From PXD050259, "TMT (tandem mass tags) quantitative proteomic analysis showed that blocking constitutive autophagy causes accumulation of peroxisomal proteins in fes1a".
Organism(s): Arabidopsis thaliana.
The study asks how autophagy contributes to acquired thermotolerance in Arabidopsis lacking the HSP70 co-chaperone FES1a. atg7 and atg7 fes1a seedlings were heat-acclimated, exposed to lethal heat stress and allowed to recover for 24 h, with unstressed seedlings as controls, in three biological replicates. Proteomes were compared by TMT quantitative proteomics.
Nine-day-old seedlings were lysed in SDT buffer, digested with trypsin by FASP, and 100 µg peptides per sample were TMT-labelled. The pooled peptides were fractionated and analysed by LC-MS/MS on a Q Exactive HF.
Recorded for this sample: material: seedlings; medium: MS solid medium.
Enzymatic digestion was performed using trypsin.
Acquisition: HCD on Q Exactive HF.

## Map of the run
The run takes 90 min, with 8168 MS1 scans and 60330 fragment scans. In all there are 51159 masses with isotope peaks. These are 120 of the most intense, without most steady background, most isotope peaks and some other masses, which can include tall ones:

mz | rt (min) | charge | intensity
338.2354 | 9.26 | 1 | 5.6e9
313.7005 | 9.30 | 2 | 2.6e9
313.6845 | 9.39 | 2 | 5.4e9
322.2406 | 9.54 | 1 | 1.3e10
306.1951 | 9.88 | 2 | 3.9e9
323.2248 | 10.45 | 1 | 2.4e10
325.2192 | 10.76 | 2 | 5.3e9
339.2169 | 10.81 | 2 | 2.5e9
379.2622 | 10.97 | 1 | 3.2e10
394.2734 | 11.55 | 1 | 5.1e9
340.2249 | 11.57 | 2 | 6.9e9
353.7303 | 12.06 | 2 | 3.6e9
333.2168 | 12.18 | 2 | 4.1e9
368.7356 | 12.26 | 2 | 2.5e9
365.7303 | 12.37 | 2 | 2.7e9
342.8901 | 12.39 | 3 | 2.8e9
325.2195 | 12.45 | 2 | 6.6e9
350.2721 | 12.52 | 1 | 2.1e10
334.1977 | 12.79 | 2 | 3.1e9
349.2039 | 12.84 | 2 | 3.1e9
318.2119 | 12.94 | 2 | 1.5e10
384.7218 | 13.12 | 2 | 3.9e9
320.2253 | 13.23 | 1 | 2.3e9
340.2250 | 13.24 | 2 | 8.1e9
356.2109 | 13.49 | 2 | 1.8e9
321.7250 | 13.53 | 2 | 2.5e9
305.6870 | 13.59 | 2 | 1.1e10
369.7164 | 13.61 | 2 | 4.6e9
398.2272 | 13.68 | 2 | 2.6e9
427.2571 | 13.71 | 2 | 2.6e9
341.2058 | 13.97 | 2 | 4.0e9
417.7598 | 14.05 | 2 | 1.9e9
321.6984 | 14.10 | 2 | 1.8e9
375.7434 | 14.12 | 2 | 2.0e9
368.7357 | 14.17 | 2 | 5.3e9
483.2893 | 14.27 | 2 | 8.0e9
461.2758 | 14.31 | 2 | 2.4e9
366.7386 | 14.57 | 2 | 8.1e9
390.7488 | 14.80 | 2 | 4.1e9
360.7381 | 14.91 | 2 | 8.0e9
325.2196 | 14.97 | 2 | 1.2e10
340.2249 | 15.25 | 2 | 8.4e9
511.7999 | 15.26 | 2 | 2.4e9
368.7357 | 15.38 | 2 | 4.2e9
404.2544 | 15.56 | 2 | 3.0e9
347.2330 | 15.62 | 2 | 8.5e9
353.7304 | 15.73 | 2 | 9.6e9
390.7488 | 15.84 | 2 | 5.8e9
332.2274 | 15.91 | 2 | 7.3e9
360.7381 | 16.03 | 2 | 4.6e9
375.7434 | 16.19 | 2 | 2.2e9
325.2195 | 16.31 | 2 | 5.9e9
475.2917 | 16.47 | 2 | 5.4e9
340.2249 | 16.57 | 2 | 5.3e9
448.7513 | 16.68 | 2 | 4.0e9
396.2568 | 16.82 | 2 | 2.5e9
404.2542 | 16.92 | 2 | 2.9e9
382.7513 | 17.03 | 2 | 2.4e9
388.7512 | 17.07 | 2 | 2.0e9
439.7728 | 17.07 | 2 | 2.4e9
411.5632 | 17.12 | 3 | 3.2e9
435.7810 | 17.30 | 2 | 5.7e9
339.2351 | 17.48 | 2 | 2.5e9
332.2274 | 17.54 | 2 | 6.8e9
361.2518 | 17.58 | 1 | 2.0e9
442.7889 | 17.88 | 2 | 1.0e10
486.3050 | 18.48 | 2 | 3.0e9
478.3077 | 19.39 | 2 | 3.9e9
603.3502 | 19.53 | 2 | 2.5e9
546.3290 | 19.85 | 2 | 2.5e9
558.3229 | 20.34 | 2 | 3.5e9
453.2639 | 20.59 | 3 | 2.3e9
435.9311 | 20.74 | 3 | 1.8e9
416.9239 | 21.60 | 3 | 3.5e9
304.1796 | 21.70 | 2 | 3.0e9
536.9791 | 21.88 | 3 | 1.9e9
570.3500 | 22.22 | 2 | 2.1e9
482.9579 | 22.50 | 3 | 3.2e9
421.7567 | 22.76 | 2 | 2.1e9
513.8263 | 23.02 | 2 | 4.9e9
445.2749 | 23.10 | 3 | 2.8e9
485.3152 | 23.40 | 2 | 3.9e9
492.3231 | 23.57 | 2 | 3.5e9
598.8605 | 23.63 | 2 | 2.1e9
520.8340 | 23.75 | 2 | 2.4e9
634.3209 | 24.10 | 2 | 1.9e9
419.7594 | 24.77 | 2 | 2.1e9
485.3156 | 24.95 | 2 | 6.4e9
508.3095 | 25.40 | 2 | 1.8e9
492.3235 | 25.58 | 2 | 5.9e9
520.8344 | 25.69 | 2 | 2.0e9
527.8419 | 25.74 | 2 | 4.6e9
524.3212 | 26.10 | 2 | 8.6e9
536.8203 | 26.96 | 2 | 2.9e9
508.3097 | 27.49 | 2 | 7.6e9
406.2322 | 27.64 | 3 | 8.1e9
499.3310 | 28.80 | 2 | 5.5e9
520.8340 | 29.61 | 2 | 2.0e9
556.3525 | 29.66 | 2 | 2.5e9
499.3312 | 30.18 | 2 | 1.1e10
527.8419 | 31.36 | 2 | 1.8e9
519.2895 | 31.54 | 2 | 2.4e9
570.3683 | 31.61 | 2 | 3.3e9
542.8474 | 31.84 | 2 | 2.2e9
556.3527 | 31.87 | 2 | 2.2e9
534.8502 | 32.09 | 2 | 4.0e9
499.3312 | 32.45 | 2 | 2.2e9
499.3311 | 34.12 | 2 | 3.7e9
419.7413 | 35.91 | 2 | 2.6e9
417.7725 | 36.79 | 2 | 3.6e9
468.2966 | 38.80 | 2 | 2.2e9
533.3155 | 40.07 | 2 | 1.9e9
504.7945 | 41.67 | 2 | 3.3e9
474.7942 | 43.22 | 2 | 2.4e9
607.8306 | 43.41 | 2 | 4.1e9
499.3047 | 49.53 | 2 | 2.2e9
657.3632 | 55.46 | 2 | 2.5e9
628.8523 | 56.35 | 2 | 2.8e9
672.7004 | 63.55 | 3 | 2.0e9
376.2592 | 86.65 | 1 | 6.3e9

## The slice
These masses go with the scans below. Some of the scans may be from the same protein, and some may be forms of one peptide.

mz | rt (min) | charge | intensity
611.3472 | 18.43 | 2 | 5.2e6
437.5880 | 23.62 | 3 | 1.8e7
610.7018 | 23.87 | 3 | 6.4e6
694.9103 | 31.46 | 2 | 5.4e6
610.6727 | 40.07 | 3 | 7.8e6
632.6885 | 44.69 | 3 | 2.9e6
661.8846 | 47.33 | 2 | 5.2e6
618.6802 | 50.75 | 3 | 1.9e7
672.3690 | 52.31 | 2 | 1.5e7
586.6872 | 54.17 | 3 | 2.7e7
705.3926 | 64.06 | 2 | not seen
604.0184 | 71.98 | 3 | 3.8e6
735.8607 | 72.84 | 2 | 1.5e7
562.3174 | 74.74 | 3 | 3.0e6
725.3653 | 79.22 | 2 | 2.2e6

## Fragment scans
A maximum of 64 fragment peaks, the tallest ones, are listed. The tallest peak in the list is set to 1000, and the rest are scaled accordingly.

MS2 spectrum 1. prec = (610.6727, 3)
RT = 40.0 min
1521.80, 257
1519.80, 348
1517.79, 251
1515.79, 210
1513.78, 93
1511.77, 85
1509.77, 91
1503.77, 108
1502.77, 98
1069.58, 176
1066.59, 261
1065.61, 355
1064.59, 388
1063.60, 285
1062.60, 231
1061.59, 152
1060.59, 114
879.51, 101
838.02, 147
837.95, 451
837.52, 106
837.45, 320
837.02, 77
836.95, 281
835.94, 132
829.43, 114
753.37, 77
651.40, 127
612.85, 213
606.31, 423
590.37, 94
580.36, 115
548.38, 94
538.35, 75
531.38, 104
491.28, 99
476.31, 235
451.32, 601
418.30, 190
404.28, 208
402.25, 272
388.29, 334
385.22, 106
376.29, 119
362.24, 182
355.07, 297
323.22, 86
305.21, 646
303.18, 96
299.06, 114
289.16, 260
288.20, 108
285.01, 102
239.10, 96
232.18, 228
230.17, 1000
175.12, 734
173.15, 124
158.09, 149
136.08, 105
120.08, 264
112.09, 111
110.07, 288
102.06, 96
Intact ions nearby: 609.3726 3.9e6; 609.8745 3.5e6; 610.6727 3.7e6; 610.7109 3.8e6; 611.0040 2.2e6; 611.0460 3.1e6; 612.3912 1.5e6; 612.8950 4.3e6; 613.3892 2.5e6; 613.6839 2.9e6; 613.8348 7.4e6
Interpreted peaks:
m/z 175.12: y1
m/z 288.20: y2
m/z 402.25: y3
m/z 612.85: y7²⁺
m/z 362.24: b1
m/z 491.28: b2
m/z 606.31: b3
m/z 753.37: b4
m/z 158.09: y1-NH3
m/z 385.22: y3-NH3
m/z 102.06: E immonium
m/z 112.09: R-NH3 immonium
m/z 120.08: F immonium
m/z 305.21: tag ion
Top candidate: [+304.2071]-GEDFNK[+304.2071]ENLR
ID confidence: confident, 99%
Alternatives: none found
From: DNA gyrase subunit B, chloroplastic (GYRBC, Q9SS38)

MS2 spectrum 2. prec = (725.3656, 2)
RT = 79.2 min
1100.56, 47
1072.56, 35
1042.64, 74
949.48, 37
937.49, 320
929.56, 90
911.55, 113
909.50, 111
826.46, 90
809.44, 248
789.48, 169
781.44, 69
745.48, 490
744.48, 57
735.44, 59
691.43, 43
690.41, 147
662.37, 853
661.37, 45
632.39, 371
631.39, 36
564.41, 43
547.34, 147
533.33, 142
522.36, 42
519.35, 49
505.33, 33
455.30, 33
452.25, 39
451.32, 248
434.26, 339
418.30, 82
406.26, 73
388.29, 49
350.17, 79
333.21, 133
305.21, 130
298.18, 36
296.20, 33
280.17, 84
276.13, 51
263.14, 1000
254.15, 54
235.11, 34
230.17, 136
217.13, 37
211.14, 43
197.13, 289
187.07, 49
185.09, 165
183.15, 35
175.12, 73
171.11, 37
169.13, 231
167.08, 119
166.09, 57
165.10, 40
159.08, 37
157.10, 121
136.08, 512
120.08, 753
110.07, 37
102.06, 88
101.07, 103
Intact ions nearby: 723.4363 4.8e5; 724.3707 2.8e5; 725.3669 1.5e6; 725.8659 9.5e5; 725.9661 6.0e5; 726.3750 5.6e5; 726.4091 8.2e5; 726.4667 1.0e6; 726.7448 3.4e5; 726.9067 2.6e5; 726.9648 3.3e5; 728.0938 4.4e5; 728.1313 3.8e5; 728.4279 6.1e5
Interpreted peaks:
m/z 166.09: y1
m/z 263.14: y2
m/z 350.17: y3
m/z 434.26: b1
m/z 547.34: b2
m/z 662.37: b3
m/z 809.44: b4
m/z 937.49: b5
m/z 1100.56: b6
m/z 406.26: a1
m/z 519.35: a2
m/z 781.44: a4
m/z 909.50: a5
m/z 1072.56: a6
m/z 157.10: int. SP-CO
m/z 167.08: int. SP-H2O
m/z 185.09: int. SP
m/z 276.13: int. FQ
m/z 101.07: Q immonium
m/z 102.06: E immonium
m/z 120.08: F immonium
m/z 136.08: Y immonium
m/z 305.21: tag ion
Top candidate: [+304.2071]-ELDFQYSPF
ID confidence: confident, 99%
Alternatives: none found
From: Uncharacterized protein F15D2.27 (F15D2.27, Q9C7R5)

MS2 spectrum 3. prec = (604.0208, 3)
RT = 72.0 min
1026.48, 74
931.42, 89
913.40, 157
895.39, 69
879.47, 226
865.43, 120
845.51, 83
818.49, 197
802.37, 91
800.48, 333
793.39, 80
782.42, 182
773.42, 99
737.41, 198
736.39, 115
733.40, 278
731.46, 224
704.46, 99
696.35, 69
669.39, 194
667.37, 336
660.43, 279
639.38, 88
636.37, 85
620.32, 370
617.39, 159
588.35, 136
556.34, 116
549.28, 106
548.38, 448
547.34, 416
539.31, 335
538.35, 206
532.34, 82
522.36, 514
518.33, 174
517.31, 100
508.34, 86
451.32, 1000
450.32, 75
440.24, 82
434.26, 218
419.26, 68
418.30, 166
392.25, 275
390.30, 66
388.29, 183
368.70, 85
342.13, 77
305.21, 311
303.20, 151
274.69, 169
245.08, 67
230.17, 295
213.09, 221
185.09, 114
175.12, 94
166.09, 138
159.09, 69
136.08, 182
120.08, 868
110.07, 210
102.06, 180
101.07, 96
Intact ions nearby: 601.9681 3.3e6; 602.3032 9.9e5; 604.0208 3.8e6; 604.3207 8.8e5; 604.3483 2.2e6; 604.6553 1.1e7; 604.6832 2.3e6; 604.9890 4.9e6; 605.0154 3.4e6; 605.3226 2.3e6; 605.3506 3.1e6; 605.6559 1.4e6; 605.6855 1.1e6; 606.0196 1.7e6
Interpreted peaks:
m/z 451.32: y1
m/z 538.35: y2
m/z 782.42: y4
m/z 879.47: y5
m/z 440.24: y5²⁺
m/z 434.26: b1
m/z 547.34: b2
m/z 660.43: b3
m/z 731.46: b4
m/z 818.49: b5
m/z 800.48: b5-H2O
m/z 342.13: int. PDE
m/z 102.06: E immonium
m/z 305.21: tag ion
Top candidate: [+304.2071]-ELLASLPDESK[+304.2071]
ID confidence: confident, 99%
Alternatives: none found
From: 26S proteasome non-ATPase regulatory subunit 4 homolog (RPN10, P55034)

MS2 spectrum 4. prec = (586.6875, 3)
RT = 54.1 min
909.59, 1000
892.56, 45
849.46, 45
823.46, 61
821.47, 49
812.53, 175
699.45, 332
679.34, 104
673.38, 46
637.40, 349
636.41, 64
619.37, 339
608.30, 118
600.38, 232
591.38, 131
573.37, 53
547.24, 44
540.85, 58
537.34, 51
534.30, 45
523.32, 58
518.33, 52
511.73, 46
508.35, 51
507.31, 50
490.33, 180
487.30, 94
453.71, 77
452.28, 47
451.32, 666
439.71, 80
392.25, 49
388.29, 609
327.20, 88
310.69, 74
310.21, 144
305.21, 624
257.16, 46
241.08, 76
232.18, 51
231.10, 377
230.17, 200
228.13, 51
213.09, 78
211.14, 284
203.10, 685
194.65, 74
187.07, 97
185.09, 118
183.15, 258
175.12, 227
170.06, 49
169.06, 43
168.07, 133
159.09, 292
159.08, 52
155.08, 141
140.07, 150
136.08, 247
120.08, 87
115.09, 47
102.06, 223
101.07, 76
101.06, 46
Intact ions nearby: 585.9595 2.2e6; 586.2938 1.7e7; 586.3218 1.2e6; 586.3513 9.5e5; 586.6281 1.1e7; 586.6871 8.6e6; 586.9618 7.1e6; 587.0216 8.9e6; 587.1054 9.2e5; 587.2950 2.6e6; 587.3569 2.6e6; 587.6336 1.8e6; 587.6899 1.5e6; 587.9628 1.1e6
Interpreted peaks:
m/z 175.12: y1
m/z 487.30: y4
m/z 600.38: y5
m/z 699.45: y6
m/z 812.53: y7
m/z 909.59: y8
m/z 231.10: b2
m/z 849.46: b5
m/z 257.16: y2-NH3
m/z 892.56: y8-NH3
m/z 213.09: b2-H2O
m/z 203.10: a2
m/z 821.47: a5
m/z 310.21: int. PLV
m/z 327.20: int. VLN
m/z 537.34: int. PLVLN
m/z 619.37: int. EGK[+304.2071]
m/z 636.41: int. PLVLNV
m/z 102.06: E immonium
m/z 305.21: tag ion
Top candidate: TEEGK[+304.2071]PLVLNVVR
ID confidence: confident, 99%
Alternatives: none found
From: Aspartate aminotransferase 3, chloroplastic (ASP3, P46644)

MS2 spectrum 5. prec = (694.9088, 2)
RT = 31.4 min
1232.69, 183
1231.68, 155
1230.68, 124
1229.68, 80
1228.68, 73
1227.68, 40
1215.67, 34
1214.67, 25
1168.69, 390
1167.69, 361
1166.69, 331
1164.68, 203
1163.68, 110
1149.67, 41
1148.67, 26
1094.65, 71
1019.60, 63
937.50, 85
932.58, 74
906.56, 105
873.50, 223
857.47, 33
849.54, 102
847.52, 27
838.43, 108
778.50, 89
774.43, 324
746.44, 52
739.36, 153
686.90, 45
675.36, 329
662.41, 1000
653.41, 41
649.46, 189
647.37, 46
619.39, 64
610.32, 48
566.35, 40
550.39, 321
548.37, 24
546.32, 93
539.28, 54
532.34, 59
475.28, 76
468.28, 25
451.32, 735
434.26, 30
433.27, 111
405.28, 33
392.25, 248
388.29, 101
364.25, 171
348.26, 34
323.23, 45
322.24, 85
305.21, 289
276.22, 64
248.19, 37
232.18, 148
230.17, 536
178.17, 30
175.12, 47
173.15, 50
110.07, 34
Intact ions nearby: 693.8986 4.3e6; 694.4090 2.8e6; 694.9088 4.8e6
Interpreted peaks:
m/z 451.32: y1
m/z 550.39: y2
m/z 649.46: y3
m/z 778.50: y4
m/z 849.54: y5
m/z 392.25: b1
m/z 539.28: b2
m/z 610.32: b3
m/z 739.36: b4
m/z 838.43: b5
m/z 937.50: b6
m/z 932.58: y6-CH4SO
m/z 475.28: b2-CH4SO
m/z 546.32: b3-CH4SO
m/z 675.36: b4-CH4SO
m/z 774.43: b5-CH4SO
m/z 873.50: b6-CH4SO
m/z 364.25: a1
m/z 662.41: parent-CH4SO²⁺
m/z 305.21: tag ion
Top candidate: [+304.2071]-SM[+15.9949]AEVVK[+304.2071] via the M+1 peak
ID confidence: confident, 99%
Alternatives: none found
From: Uncharacterized protein F15D2.27 (F15D2.27, Q9C7R5)

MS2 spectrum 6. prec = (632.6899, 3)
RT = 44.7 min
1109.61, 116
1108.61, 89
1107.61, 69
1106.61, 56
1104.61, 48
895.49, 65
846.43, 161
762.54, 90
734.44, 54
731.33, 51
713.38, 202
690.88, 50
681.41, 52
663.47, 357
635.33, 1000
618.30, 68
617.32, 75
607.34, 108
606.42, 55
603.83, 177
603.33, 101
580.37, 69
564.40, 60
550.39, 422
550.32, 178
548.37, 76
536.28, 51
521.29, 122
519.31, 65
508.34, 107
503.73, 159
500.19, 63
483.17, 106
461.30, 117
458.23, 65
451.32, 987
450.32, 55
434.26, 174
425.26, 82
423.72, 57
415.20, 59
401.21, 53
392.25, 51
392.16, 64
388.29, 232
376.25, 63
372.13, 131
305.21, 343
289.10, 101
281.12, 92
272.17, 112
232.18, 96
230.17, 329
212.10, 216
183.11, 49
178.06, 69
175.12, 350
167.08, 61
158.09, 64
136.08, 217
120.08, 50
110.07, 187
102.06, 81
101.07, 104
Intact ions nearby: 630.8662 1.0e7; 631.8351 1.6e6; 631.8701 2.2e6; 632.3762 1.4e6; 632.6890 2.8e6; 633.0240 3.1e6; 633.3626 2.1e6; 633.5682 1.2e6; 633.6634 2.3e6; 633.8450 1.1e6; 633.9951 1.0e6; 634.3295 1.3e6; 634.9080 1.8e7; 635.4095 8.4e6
Interpreted peaks:
m/z 451.32: y1
m/z 550.39: y2
m/z 663.47: y3
m/z 762.54: y4
m/z 434.26: b1
m/z 521.29: b2
m/z 635.33: b3
m/z 846.43: b5
m/z 617.32: b3-H2O
m/z 618.30: b3-NH3
m/z 607.34: a3
m/z 372.13: int. PNC[+57.0215]
m/z 500.19: int. PNC[+57.0215]Q
m/z 101.07: Q immonium
m/z 102.06: E immonium
m/z 305.21: tag ion
Top candidate: [+304.2071]-ESNPNC[+57.0215]QVLVK[+304.2071]
ID confidence: confident, 99%
Alternatives: none found
From: Large ribosomal subunit protein mL53 (Q9FKA2)

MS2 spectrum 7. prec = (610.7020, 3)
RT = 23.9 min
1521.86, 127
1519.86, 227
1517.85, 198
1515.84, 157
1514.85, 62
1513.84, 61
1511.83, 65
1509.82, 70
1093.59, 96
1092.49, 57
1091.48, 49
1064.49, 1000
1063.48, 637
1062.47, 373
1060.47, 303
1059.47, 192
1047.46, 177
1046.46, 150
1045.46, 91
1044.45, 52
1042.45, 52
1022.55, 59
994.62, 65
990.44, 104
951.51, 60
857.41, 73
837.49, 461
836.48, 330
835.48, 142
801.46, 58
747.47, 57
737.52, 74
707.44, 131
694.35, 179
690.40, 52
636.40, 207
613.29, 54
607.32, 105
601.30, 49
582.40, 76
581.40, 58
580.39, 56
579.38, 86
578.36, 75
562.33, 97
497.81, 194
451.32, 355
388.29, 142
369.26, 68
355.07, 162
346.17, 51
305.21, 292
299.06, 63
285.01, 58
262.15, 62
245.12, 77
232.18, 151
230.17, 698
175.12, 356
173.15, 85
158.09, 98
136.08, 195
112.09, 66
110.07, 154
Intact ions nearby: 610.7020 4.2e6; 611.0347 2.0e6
Interpreted peaks:
m/z 451.32: y1
m/z 579.38: y2
m/z 636.40: y3
m/z 707.44: y4
m/z 836.48: y5
m/z 951.51: y6
m/z 1022.55: y7
m/z 1093.59: y8
m/z 737.52: b1
m/z 369.26: b1²⁺
m/z 994.62: b4
m/z 497.81: b4²⁺
m/z 562.33: b5²⁺
m/z 690.40: b8²⁺
m/z 305.21: tag ion
Top candidate: [+304.2071]-K[+304.2071]AADEAGQK[+304.2071]
ID confidence: confident, 99%
Alternatives: none found
From: 26S proteasome non-ATPase regulatory subunit 4 homolog (RPN10, P55034)
Likely co-fragmented peptide: [+304.2071]-GMNSYTSR [z=2] - y1 175.12, y2 262.15, b3 607.32, y5 613.29, b4 694.35, b5 857.41

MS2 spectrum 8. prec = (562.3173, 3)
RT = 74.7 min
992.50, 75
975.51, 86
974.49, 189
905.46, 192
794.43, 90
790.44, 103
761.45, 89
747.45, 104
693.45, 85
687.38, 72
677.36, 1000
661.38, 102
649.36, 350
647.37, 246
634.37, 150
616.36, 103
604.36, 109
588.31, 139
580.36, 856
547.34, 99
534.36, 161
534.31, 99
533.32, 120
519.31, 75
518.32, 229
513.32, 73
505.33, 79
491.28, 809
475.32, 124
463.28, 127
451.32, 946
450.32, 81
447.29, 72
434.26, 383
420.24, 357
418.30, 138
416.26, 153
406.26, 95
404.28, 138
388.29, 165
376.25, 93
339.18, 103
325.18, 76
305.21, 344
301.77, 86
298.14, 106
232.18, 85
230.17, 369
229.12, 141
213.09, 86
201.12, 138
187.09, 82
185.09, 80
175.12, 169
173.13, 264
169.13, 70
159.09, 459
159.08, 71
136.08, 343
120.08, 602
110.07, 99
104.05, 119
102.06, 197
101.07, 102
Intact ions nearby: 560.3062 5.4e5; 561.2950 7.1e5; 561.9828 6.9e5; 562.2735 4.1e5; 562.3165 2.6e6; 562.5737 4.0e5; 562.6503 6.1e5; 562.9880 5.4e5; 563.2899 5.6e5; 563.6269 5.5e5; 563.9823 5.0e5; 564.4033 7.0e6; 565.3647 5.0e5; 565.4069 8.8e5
Interpreted peaks:
m/z 451.32: y1
m/z 580.36: y2
m/z 693.45: y3
m/z 420.24: b1
m/z 491.28: b2
m/z 677.36: b3
m/z 790.44: b4
m/z 905.46: b5
m/z 992.50: b6
m/z 974.49: b6-H2O
m/z 463.28: a2
m/z 649.36: a3
m/z 173.13: int. SI-CO
m/z 201.12: int. SI
m/z 229.12: int. LD
m/z 102.06: E immonium
m/z 159.09: W immonium
m/z 305.21: tag ion
Top candidate: [+304.2071]-DAWLDSIEK[+304.2071]
ID confidence: confident, 99%
Alternatives: none found
From: Uncharacterized protein T5E8_190 (T5E8_190, Q9FY76)

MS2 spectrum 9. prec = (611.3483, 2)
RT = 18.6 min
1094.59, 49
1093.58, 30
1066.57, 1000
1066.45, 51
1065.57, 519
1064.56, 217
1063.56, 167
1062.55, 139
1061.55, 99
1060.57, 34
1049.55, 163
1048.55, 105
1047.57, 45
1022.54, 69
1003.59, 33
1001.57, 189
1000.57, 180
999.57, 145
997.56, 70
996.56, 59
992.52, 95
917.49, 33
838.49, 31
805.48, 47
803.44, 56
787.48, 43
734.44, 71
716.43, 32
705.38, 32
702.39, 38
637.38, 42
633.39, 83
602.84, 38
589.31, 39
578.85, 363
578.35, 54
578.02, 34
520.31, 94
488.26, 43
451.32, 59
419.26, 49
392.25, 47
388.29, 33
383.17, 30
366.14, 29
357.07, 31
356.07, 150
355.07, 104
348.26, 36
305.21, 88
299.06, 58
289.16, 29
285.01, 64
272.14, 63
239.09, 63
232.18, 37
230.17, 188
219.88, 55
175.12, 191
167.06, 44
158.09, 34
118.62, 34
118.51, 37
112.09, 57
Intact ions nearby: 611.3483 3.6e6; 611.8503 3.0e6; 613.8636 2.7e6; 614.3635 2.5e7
Interpreted peaks:
m/z 175.12: y1
m/z 289.16: y2
m/z 488.26: y4
m/z 589.31: y5
m/z 702.39: y6
m/z 803.44: y7
m/z 419.26: b1
m/z 520.31: b2
m/z 633.39: b3
m/z 734.44: b4
m/z 805.48: b5
m/z 1047.57: b7
m/z 158.09: y1-NH3
m/z 272.14: y2-NH3
m/z 716.43: b4-H2O
m/z 602.84: parent-NH3²⁺
m/z 112.09: R-NH3 immonium
m/z 305.21: tag ion
Top candidate: [+304.2071]-NTITAQNR
ID confidence: confident, 99%
Alternatives: none found
From: Probable pectinesterase/pectinesterase inhibitor 34 (PME34, Q9M3B0)

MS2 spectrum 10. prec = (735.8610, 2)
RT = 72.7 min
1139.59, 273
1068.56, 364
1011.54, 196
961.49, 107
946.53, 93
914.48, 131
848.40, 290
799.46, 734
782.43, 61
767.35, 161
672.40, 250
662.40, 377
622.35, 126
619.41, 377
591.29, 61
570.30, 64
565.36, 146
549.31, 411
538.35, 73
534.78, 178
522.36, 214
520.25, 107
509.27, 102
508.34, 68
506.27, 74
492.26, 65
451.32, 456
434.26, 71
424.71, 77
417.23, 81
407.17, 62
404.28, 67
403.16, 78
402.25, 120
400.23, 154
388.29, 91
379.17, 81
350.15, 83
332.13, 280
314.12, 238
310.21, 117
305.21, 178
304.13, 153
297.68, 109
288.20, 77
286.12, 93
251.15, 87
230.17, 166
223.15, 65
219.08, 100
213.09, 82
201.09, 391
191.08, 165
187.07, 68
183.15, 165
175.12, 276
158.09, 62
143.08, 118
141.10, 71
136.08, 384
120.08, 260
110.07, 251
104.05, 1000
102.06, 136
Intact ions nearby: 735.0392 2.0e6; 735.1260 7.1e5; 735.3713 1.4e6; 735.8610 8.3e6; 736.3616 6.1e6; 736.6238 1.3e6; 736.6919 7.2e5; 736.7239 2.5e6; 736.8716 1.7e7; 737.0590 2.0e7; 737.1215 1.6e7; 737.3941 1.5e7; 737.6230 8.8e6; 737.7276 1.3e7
Interpreted peaks:
m/z 175.12: y1
m/z 288.20: y2
m/z 402.25: y3
m/z 549.31: y4
m/z 662.40: y5
m/z 799.46: y6
m/z 400.23: y6²⁺
m/z 914.48: y7
m/z 1011.54: y8
m/z 506.27: y8²⁺
m/z 1068.56: y9
m/z 534.78: y9²⁺
m/z 1139.59: y10
m/z 570.30: y10²⁺
m/z 201.09: b2
m/z 332.13: b3
m/z 403.16: b4
m/z 158.09: y1-NH3
m/z 782.43: y6-NH3
m/z 314.12: b3-H2O
m/z 304.13: a3
m/z 191.08: int. SM-CO
m/z 213.09: int. PD
m/z 219.08: int. SM
m/z 223.15: int. HL-CO
m/z 251.15: int. HL
m/z 350.15: int. PDH
m/z 407.17: int. GPDH
m/z 104.05: M immonium
m/z 110.07: H immonium
m/z 120.08: F immonium
Top candidate: [+42.0106]-ASMAGPDHLFNLR
ID confidence: confident, 99%
Alternatives: none found
From: Coatomer subunit epsilon-1 (At1g30630, Q9SA78)

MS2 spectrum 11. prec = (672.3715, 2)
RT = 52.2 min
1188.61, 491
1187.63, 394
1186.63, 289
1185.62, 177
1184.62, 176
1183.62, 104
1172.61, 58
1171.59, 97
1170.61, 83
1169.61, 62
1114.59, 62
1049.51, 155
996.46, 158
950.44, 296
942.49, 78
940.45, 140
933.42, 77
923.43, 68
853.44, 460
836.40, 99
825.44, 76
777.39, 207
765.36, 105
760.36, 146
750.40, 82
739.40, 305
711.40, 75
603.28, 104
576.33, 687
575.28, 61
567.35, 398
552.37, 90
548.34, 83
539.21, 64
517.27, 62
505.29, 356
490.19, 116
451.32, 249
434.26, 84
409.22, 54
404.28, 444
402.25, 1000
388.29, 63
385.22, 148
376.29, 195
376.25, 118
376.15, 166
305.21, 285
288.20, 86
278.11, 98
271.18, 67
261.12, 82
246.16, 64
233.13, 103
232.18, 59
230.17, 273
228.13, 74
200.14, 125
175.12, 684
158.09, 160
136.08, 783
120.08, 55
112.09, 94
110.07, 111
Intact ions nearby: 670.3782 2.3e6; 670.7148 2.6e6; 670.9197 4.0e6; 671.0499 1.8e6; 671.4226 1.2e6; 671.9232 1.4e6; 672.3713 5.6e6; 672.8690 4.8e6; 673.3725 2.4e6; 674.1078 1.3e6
Interpreted peaks:
m/z 175.12: y1
m/z 288.20: y2
m/z 402.25: y3
m/z 517.27: y4
m/z 777.39: y6
m/z 940.45: y7
m/z 404.28: b1
m/z 567.35: b2
m/z 942.49: b5
m/z 1169.61: b7
m/z 158.09: y1-NH3
m/z 271.18: y2-NH3
m/z 385.22: y3-NH3
m/z 760.36: y6-NH3
m/z 923.43: y7-NH3
m/z 376.29: a1
m/z 376.15: int. PYD
m/z 490.19: int. PYDN
m/z 539.21: int. YPYD
m/z 603.28: int. PYDNL
m/z 112.09: R-NH3 immonium
m/z 136.08: Y immonium
m/z 305.21: tag ion
m/z 1170.61: b7 iso1
Top candidate: [+304.2071]-VYPYDNLR
ID confidence: confident, 99%
Alternatives: none found
From: NADH dehydrogenase [ubiquinone] 1 beta subcomplex subunit 8, mitochondrial (At5g47570, Q9FGK0)

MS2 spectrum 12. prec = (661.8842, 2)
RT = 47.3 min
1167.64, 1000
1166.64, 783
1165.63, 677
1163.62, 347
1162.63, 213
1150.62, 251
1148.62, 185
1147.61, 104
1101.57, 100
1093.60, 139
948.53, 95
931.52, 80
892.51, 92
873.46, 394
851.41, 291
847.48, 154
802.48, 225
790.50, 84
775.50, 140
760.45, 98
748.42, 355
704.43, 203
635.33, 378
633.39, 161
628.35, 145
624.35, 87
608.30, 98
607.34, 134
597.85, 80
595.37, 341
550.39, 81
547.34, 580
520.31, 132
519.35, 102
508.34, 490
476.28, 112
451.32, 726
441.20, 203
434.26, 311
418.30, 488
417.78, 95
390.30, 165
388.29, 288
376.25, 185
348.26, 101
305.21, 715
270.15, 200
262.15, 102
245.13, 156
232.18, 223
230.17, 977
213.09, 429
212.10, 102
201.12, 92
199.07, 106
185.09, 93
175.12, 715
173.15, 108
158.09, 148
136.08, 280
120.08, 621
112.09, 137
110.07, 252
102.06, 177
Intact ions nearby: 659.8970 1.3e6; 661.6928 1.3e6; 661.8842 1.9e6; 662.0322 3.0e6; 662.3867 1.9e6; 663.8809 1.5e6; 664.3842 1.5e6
Interpreted peaks:
m/z 175.12: y1
m/z 262.15: y2
m/z 476.28: y4
m/z 802.48: y7
m/z 931.52: y8
m/z 635.33: b3
m/z 748.42: b4
m/z 847.48: b5
m/z 948.53: b6
m/z 158.09: y1-NH3
m/z 245.13: y2-NH3
m/z 607.34: a3
m/z 102.06: E immonium
m/z 112.09: R-NH3 immonium
m/z 305.21: tag ion
Top candidate: [+304.2071]-SENLVTLSR
ID confidence: confident, 99%
Alternatives: none found
From: 5'-adenylylsulfate reductase 1, chloroplastic (APR1, P92979)

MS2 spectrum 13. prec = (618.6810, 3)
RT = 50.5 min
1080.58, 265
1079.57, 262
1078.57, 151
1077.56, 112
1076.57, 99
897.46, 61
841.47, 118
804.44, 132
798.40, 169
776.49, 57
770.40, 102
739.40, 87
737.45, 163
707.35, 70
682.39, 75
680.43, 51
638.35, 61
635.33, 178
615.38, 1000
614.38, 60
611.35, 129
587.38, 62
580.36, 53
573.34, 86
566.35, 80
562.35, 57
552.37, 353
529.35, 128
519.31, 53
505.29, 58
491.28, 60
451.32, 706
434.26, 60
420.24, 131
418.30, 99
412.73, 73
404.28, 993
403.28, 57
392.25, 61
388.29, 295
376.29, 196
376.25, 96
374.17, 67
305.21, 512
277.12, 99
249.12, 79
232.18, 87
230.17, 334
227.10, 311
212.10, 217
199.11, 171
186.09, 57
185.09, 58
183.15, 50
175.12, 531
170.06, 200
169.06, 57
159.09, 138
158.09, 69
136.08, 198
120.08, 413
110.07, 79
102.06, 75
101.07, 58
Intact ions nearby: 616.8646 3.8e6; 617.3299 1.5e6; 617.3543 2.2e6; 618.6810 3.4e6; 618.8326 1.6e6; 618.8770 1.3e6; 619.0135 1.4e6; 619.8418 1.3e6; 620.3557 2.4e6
Interpreted peaks:
m/z 451.32: y1
m/z 552.37: y2
m/z 680.43: y3
m/z 737.45: y4
m/z 404.28: b1
m/z 615.38: b3
m/z 841.47: b5
m/z 376.29: a1
m/z 587.38: a3
m/z 374.17: int. PEF
m/z 101.07: Q immonium
m/z 102.06: E immonium
m/z 120.08: F immonium
m/z 305.21: tag ion
Top candidate: [+304.2071]-VPNPEFEGQTK[+304.2071]
ID confidence: confident, 99%
Alternatives: none found
From: DNA gyrase subunit B, chloroplastic (GYRBC, Q9SS38) (or a close relative)

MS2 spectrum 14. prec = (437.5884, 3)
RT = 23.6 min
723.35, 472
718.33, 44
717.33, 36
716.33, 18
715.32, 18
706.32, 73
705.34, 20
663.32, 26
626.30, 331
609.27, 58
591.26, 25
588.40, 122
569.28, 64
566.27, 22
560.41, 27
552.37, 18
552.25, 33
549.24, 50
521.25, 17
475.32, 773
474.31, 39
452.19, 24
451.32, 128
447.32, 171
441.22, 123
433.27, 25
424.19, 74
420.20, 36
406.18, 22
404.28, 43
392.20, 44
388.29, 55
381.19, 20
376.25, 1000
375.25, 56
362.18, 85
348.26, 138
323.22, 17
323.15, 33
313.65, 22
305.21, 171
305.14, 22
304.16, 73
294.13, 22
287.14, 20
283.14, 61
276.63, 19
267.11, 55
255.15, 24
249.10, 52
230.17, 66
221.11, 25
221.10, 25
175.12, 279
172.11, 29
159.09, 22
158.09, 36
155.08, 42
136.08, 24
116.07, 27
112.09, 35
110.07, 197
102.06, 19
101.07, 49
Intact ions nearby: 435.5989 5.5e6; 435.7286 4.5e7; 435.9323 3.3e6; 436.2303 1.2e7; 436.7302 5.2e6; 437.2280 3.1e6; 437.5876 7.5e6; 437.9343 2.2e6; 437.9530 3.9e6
Interpreted peaks:
m/z 175.12: y1
m/z 304.16: y2
m/z 441.22: y3
m/z 221.11: y3²⁺
m/z 569.28: y4
m/z 626.30: y5
m/z 313.65: y5²⁺
m/z 723.35: y6
m/z 362.18: y6²⁺
m/z 376.25: b1
m/z 475.32: b2
m/z 588.40: b3
m/z 158.09: y1-NH3
m/z 287.14: y2-NH3
m/z 424.19: y3-NH3
m/z 552.25: y4-NH3
m/z 276.63: y4-NH3²⁺
m/z 609.27: y5-NH3
m/z 705.34: y6-H2O
m/z 706.32: y6-NH3
m/z 348.26: a1
m/z 447.32: a2
m/z 560.41: a3
m/z 155.08: int. PG
m/z 249.10: int. HE-H2O
m/z 267.11: int. HE
m/z 283.14: int. PGQ
m/z 323.15: int. GQH
m/z 420.20: int. PGQH
m/z 452.19: int. GQHE
m/z 549.24: int. PGQHE
m/z 101.07: Q immonium
m/z 102.06: E immonium
m/z 110.07: H immonium
m/z 112.09: R-NH3 immonium
m/z 305.21: tag ion
Top candidate: [+304.2071]-AVLPGQHER
ID confidence: confident, 99%
Alternatives: none found
From: 5'-adenylylsulfate reductase 1, chloroplastic (APR1, P92979) (or a close relative)

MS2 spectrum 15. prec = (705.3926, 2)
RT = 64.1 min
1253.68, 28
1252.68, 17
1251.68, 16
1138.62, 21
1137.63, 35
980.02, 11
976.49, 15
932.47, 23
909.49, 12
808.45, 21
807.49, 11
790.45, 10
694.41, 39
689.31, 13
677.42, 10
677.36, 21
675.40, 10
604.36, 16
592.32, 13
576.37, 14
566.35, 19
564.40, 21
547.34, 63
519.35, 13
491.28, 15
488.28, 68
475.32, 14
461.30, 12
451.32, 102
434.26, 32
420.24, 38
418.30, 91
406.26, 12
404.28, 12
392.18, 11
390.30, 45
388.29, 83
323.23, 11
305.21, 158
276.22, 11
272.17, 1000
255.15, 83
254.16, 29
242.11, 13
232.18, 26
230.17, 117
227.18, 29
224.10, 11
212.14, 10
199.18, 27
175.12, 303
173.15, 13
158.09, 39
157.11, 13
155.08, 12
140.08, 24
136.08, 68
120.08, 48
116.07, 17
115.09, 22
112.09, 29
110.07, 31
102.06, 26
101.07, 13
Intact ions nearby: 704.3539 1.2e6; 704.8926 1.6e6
Interpreted peaks:
m/z 175.12: y1
m/z 272.17: y2
m/z 418.30: b1
m/z 547.34: b2
m/z 694.41: b3
m/z 808.45: b4
m/z 909.49: b5
m/z 157.11: y1-H2O
m/z 158.09: y1-NH3
m/z 254.16: y2-H2O
m/z 255.15: y2-NH3
m/z 790.45: b4-H2O
m/z 390.30: a1
m/z 519.35: a2
m/z 102.06: E immonium
m/z 112.09: R-NH3 immonium
m/z 120.08: F immonium
m/z 305.21: tag ion
Top candidate: [+304.2071]-IEFNTLDPR via the M+1 peak
ID confidence: confident, 99%
Alternatives: none found
From: Large ribosomal subunit protein mL53 (Q9FKA2)

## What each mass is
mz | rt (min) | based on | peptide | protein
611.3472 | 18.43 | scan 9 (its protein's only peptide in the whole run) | [+304.2071]-NTITAQNR | PME34 (rests on one peptide)
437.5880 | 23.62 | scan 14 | [+304.2071]-AVLPGQHER | APR1 (or a close relative)
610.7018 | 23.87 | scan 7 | [+304.2071]-K[+304.2071]AADEAGQK[+304.2071] | RPN10
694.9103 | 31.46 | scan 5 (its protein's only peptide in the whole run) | [+304.2071]-SM[+15.9949]AEVVK[+304.2071] via the M+1 peak | F15D2.27 (rests on one peptide)
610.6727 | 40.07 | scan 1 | [+304.2071]-GEDFNK[+304.2071]ENLR | GYRBC
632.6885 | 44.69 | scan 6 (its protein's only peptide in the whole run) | [+304.2071]-ESNPNC[+57.0215]QVLVK[+304.2071] | Large ribosomal subunit protein mL53 (Q9FKA2) (rests on one peptide)
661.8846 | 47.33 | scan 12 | [+304.2071]-SENLVTLSR | APR1
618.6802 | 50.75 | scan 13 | [+304.2071]-VPNPEFEGQTK[+304.2071] | GYRBC (or a close relative)
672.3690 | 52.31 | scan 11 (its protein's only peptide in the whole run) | [+304.2071]-VYPYDNLR | At5g47570 (rests on one peptide)
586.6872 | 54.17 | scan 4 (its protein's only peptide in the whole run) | TEEGK[+304.2071]PLVLNVVR | ASP3 (rests on one peptide)
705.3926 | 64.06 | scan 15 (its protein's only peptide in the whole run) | [+304.2071]-IEFNTLDPR via the M+1 peak | Large ribosomal subunit protein mL53 (Q9FKA2) (rests on one peptide)
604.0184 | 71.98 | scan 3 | [+304.2071]-ELLASLPDESK[+304.2071] | RPN10
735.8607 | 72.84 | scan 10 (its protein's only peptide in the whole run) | [+42.0106]-ASMAGPDHLFNLR | At1g30630 (rests on one peptide)
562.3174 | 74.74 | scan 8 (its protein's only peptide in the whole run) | [+304.2071]-DAWLDSIEK[+304.2071] | Uncharacterized protein T5E8_190 (Q9FY76) (rests on one peptide)
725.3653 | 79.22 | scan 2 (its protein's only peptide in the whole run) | [+304.2071]-ELDFQYSPF | F15D2.27 (rests on one peptide)

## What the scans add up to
- Scans 1 and 13: 2 peptides of DNA gyrase subunit B, chloroplastic (GYRBC, Q9SS38). These scans cover residues 420-430 and 573-582 of its 730 residues. 1 of the peptides could also come from a close relative.
- Scans 2 and 5: 2 peptides of Uncharacterized protein F15D2.27 (F15D2.27, Q9C7R5). These scans cover residues 220-226 and 552-560 of its 858 residues.
- Scans 3 and 7: 2 peptides of 26S proteasome non-ATPase regulatory subunit 4 homolog (RPN10, P55034). These scans cover residues 247-255 and 359-369 of its 386 residues.
- Scans 6 and 15: 2 peptides of Large ribosomal subunit protein mL53 (Q9FKA2). These scans cover residues 10-18 and 36-46 of its 137 residues.
- Scans 12 and 14: 2 peptides of 5'-adenylylsulfate reductase 1, chloroplastic (APR1, P92979). These scans cover residues 300-308 and 352-360 of its 465 residues. 1 of the peptides could also come from a close relative.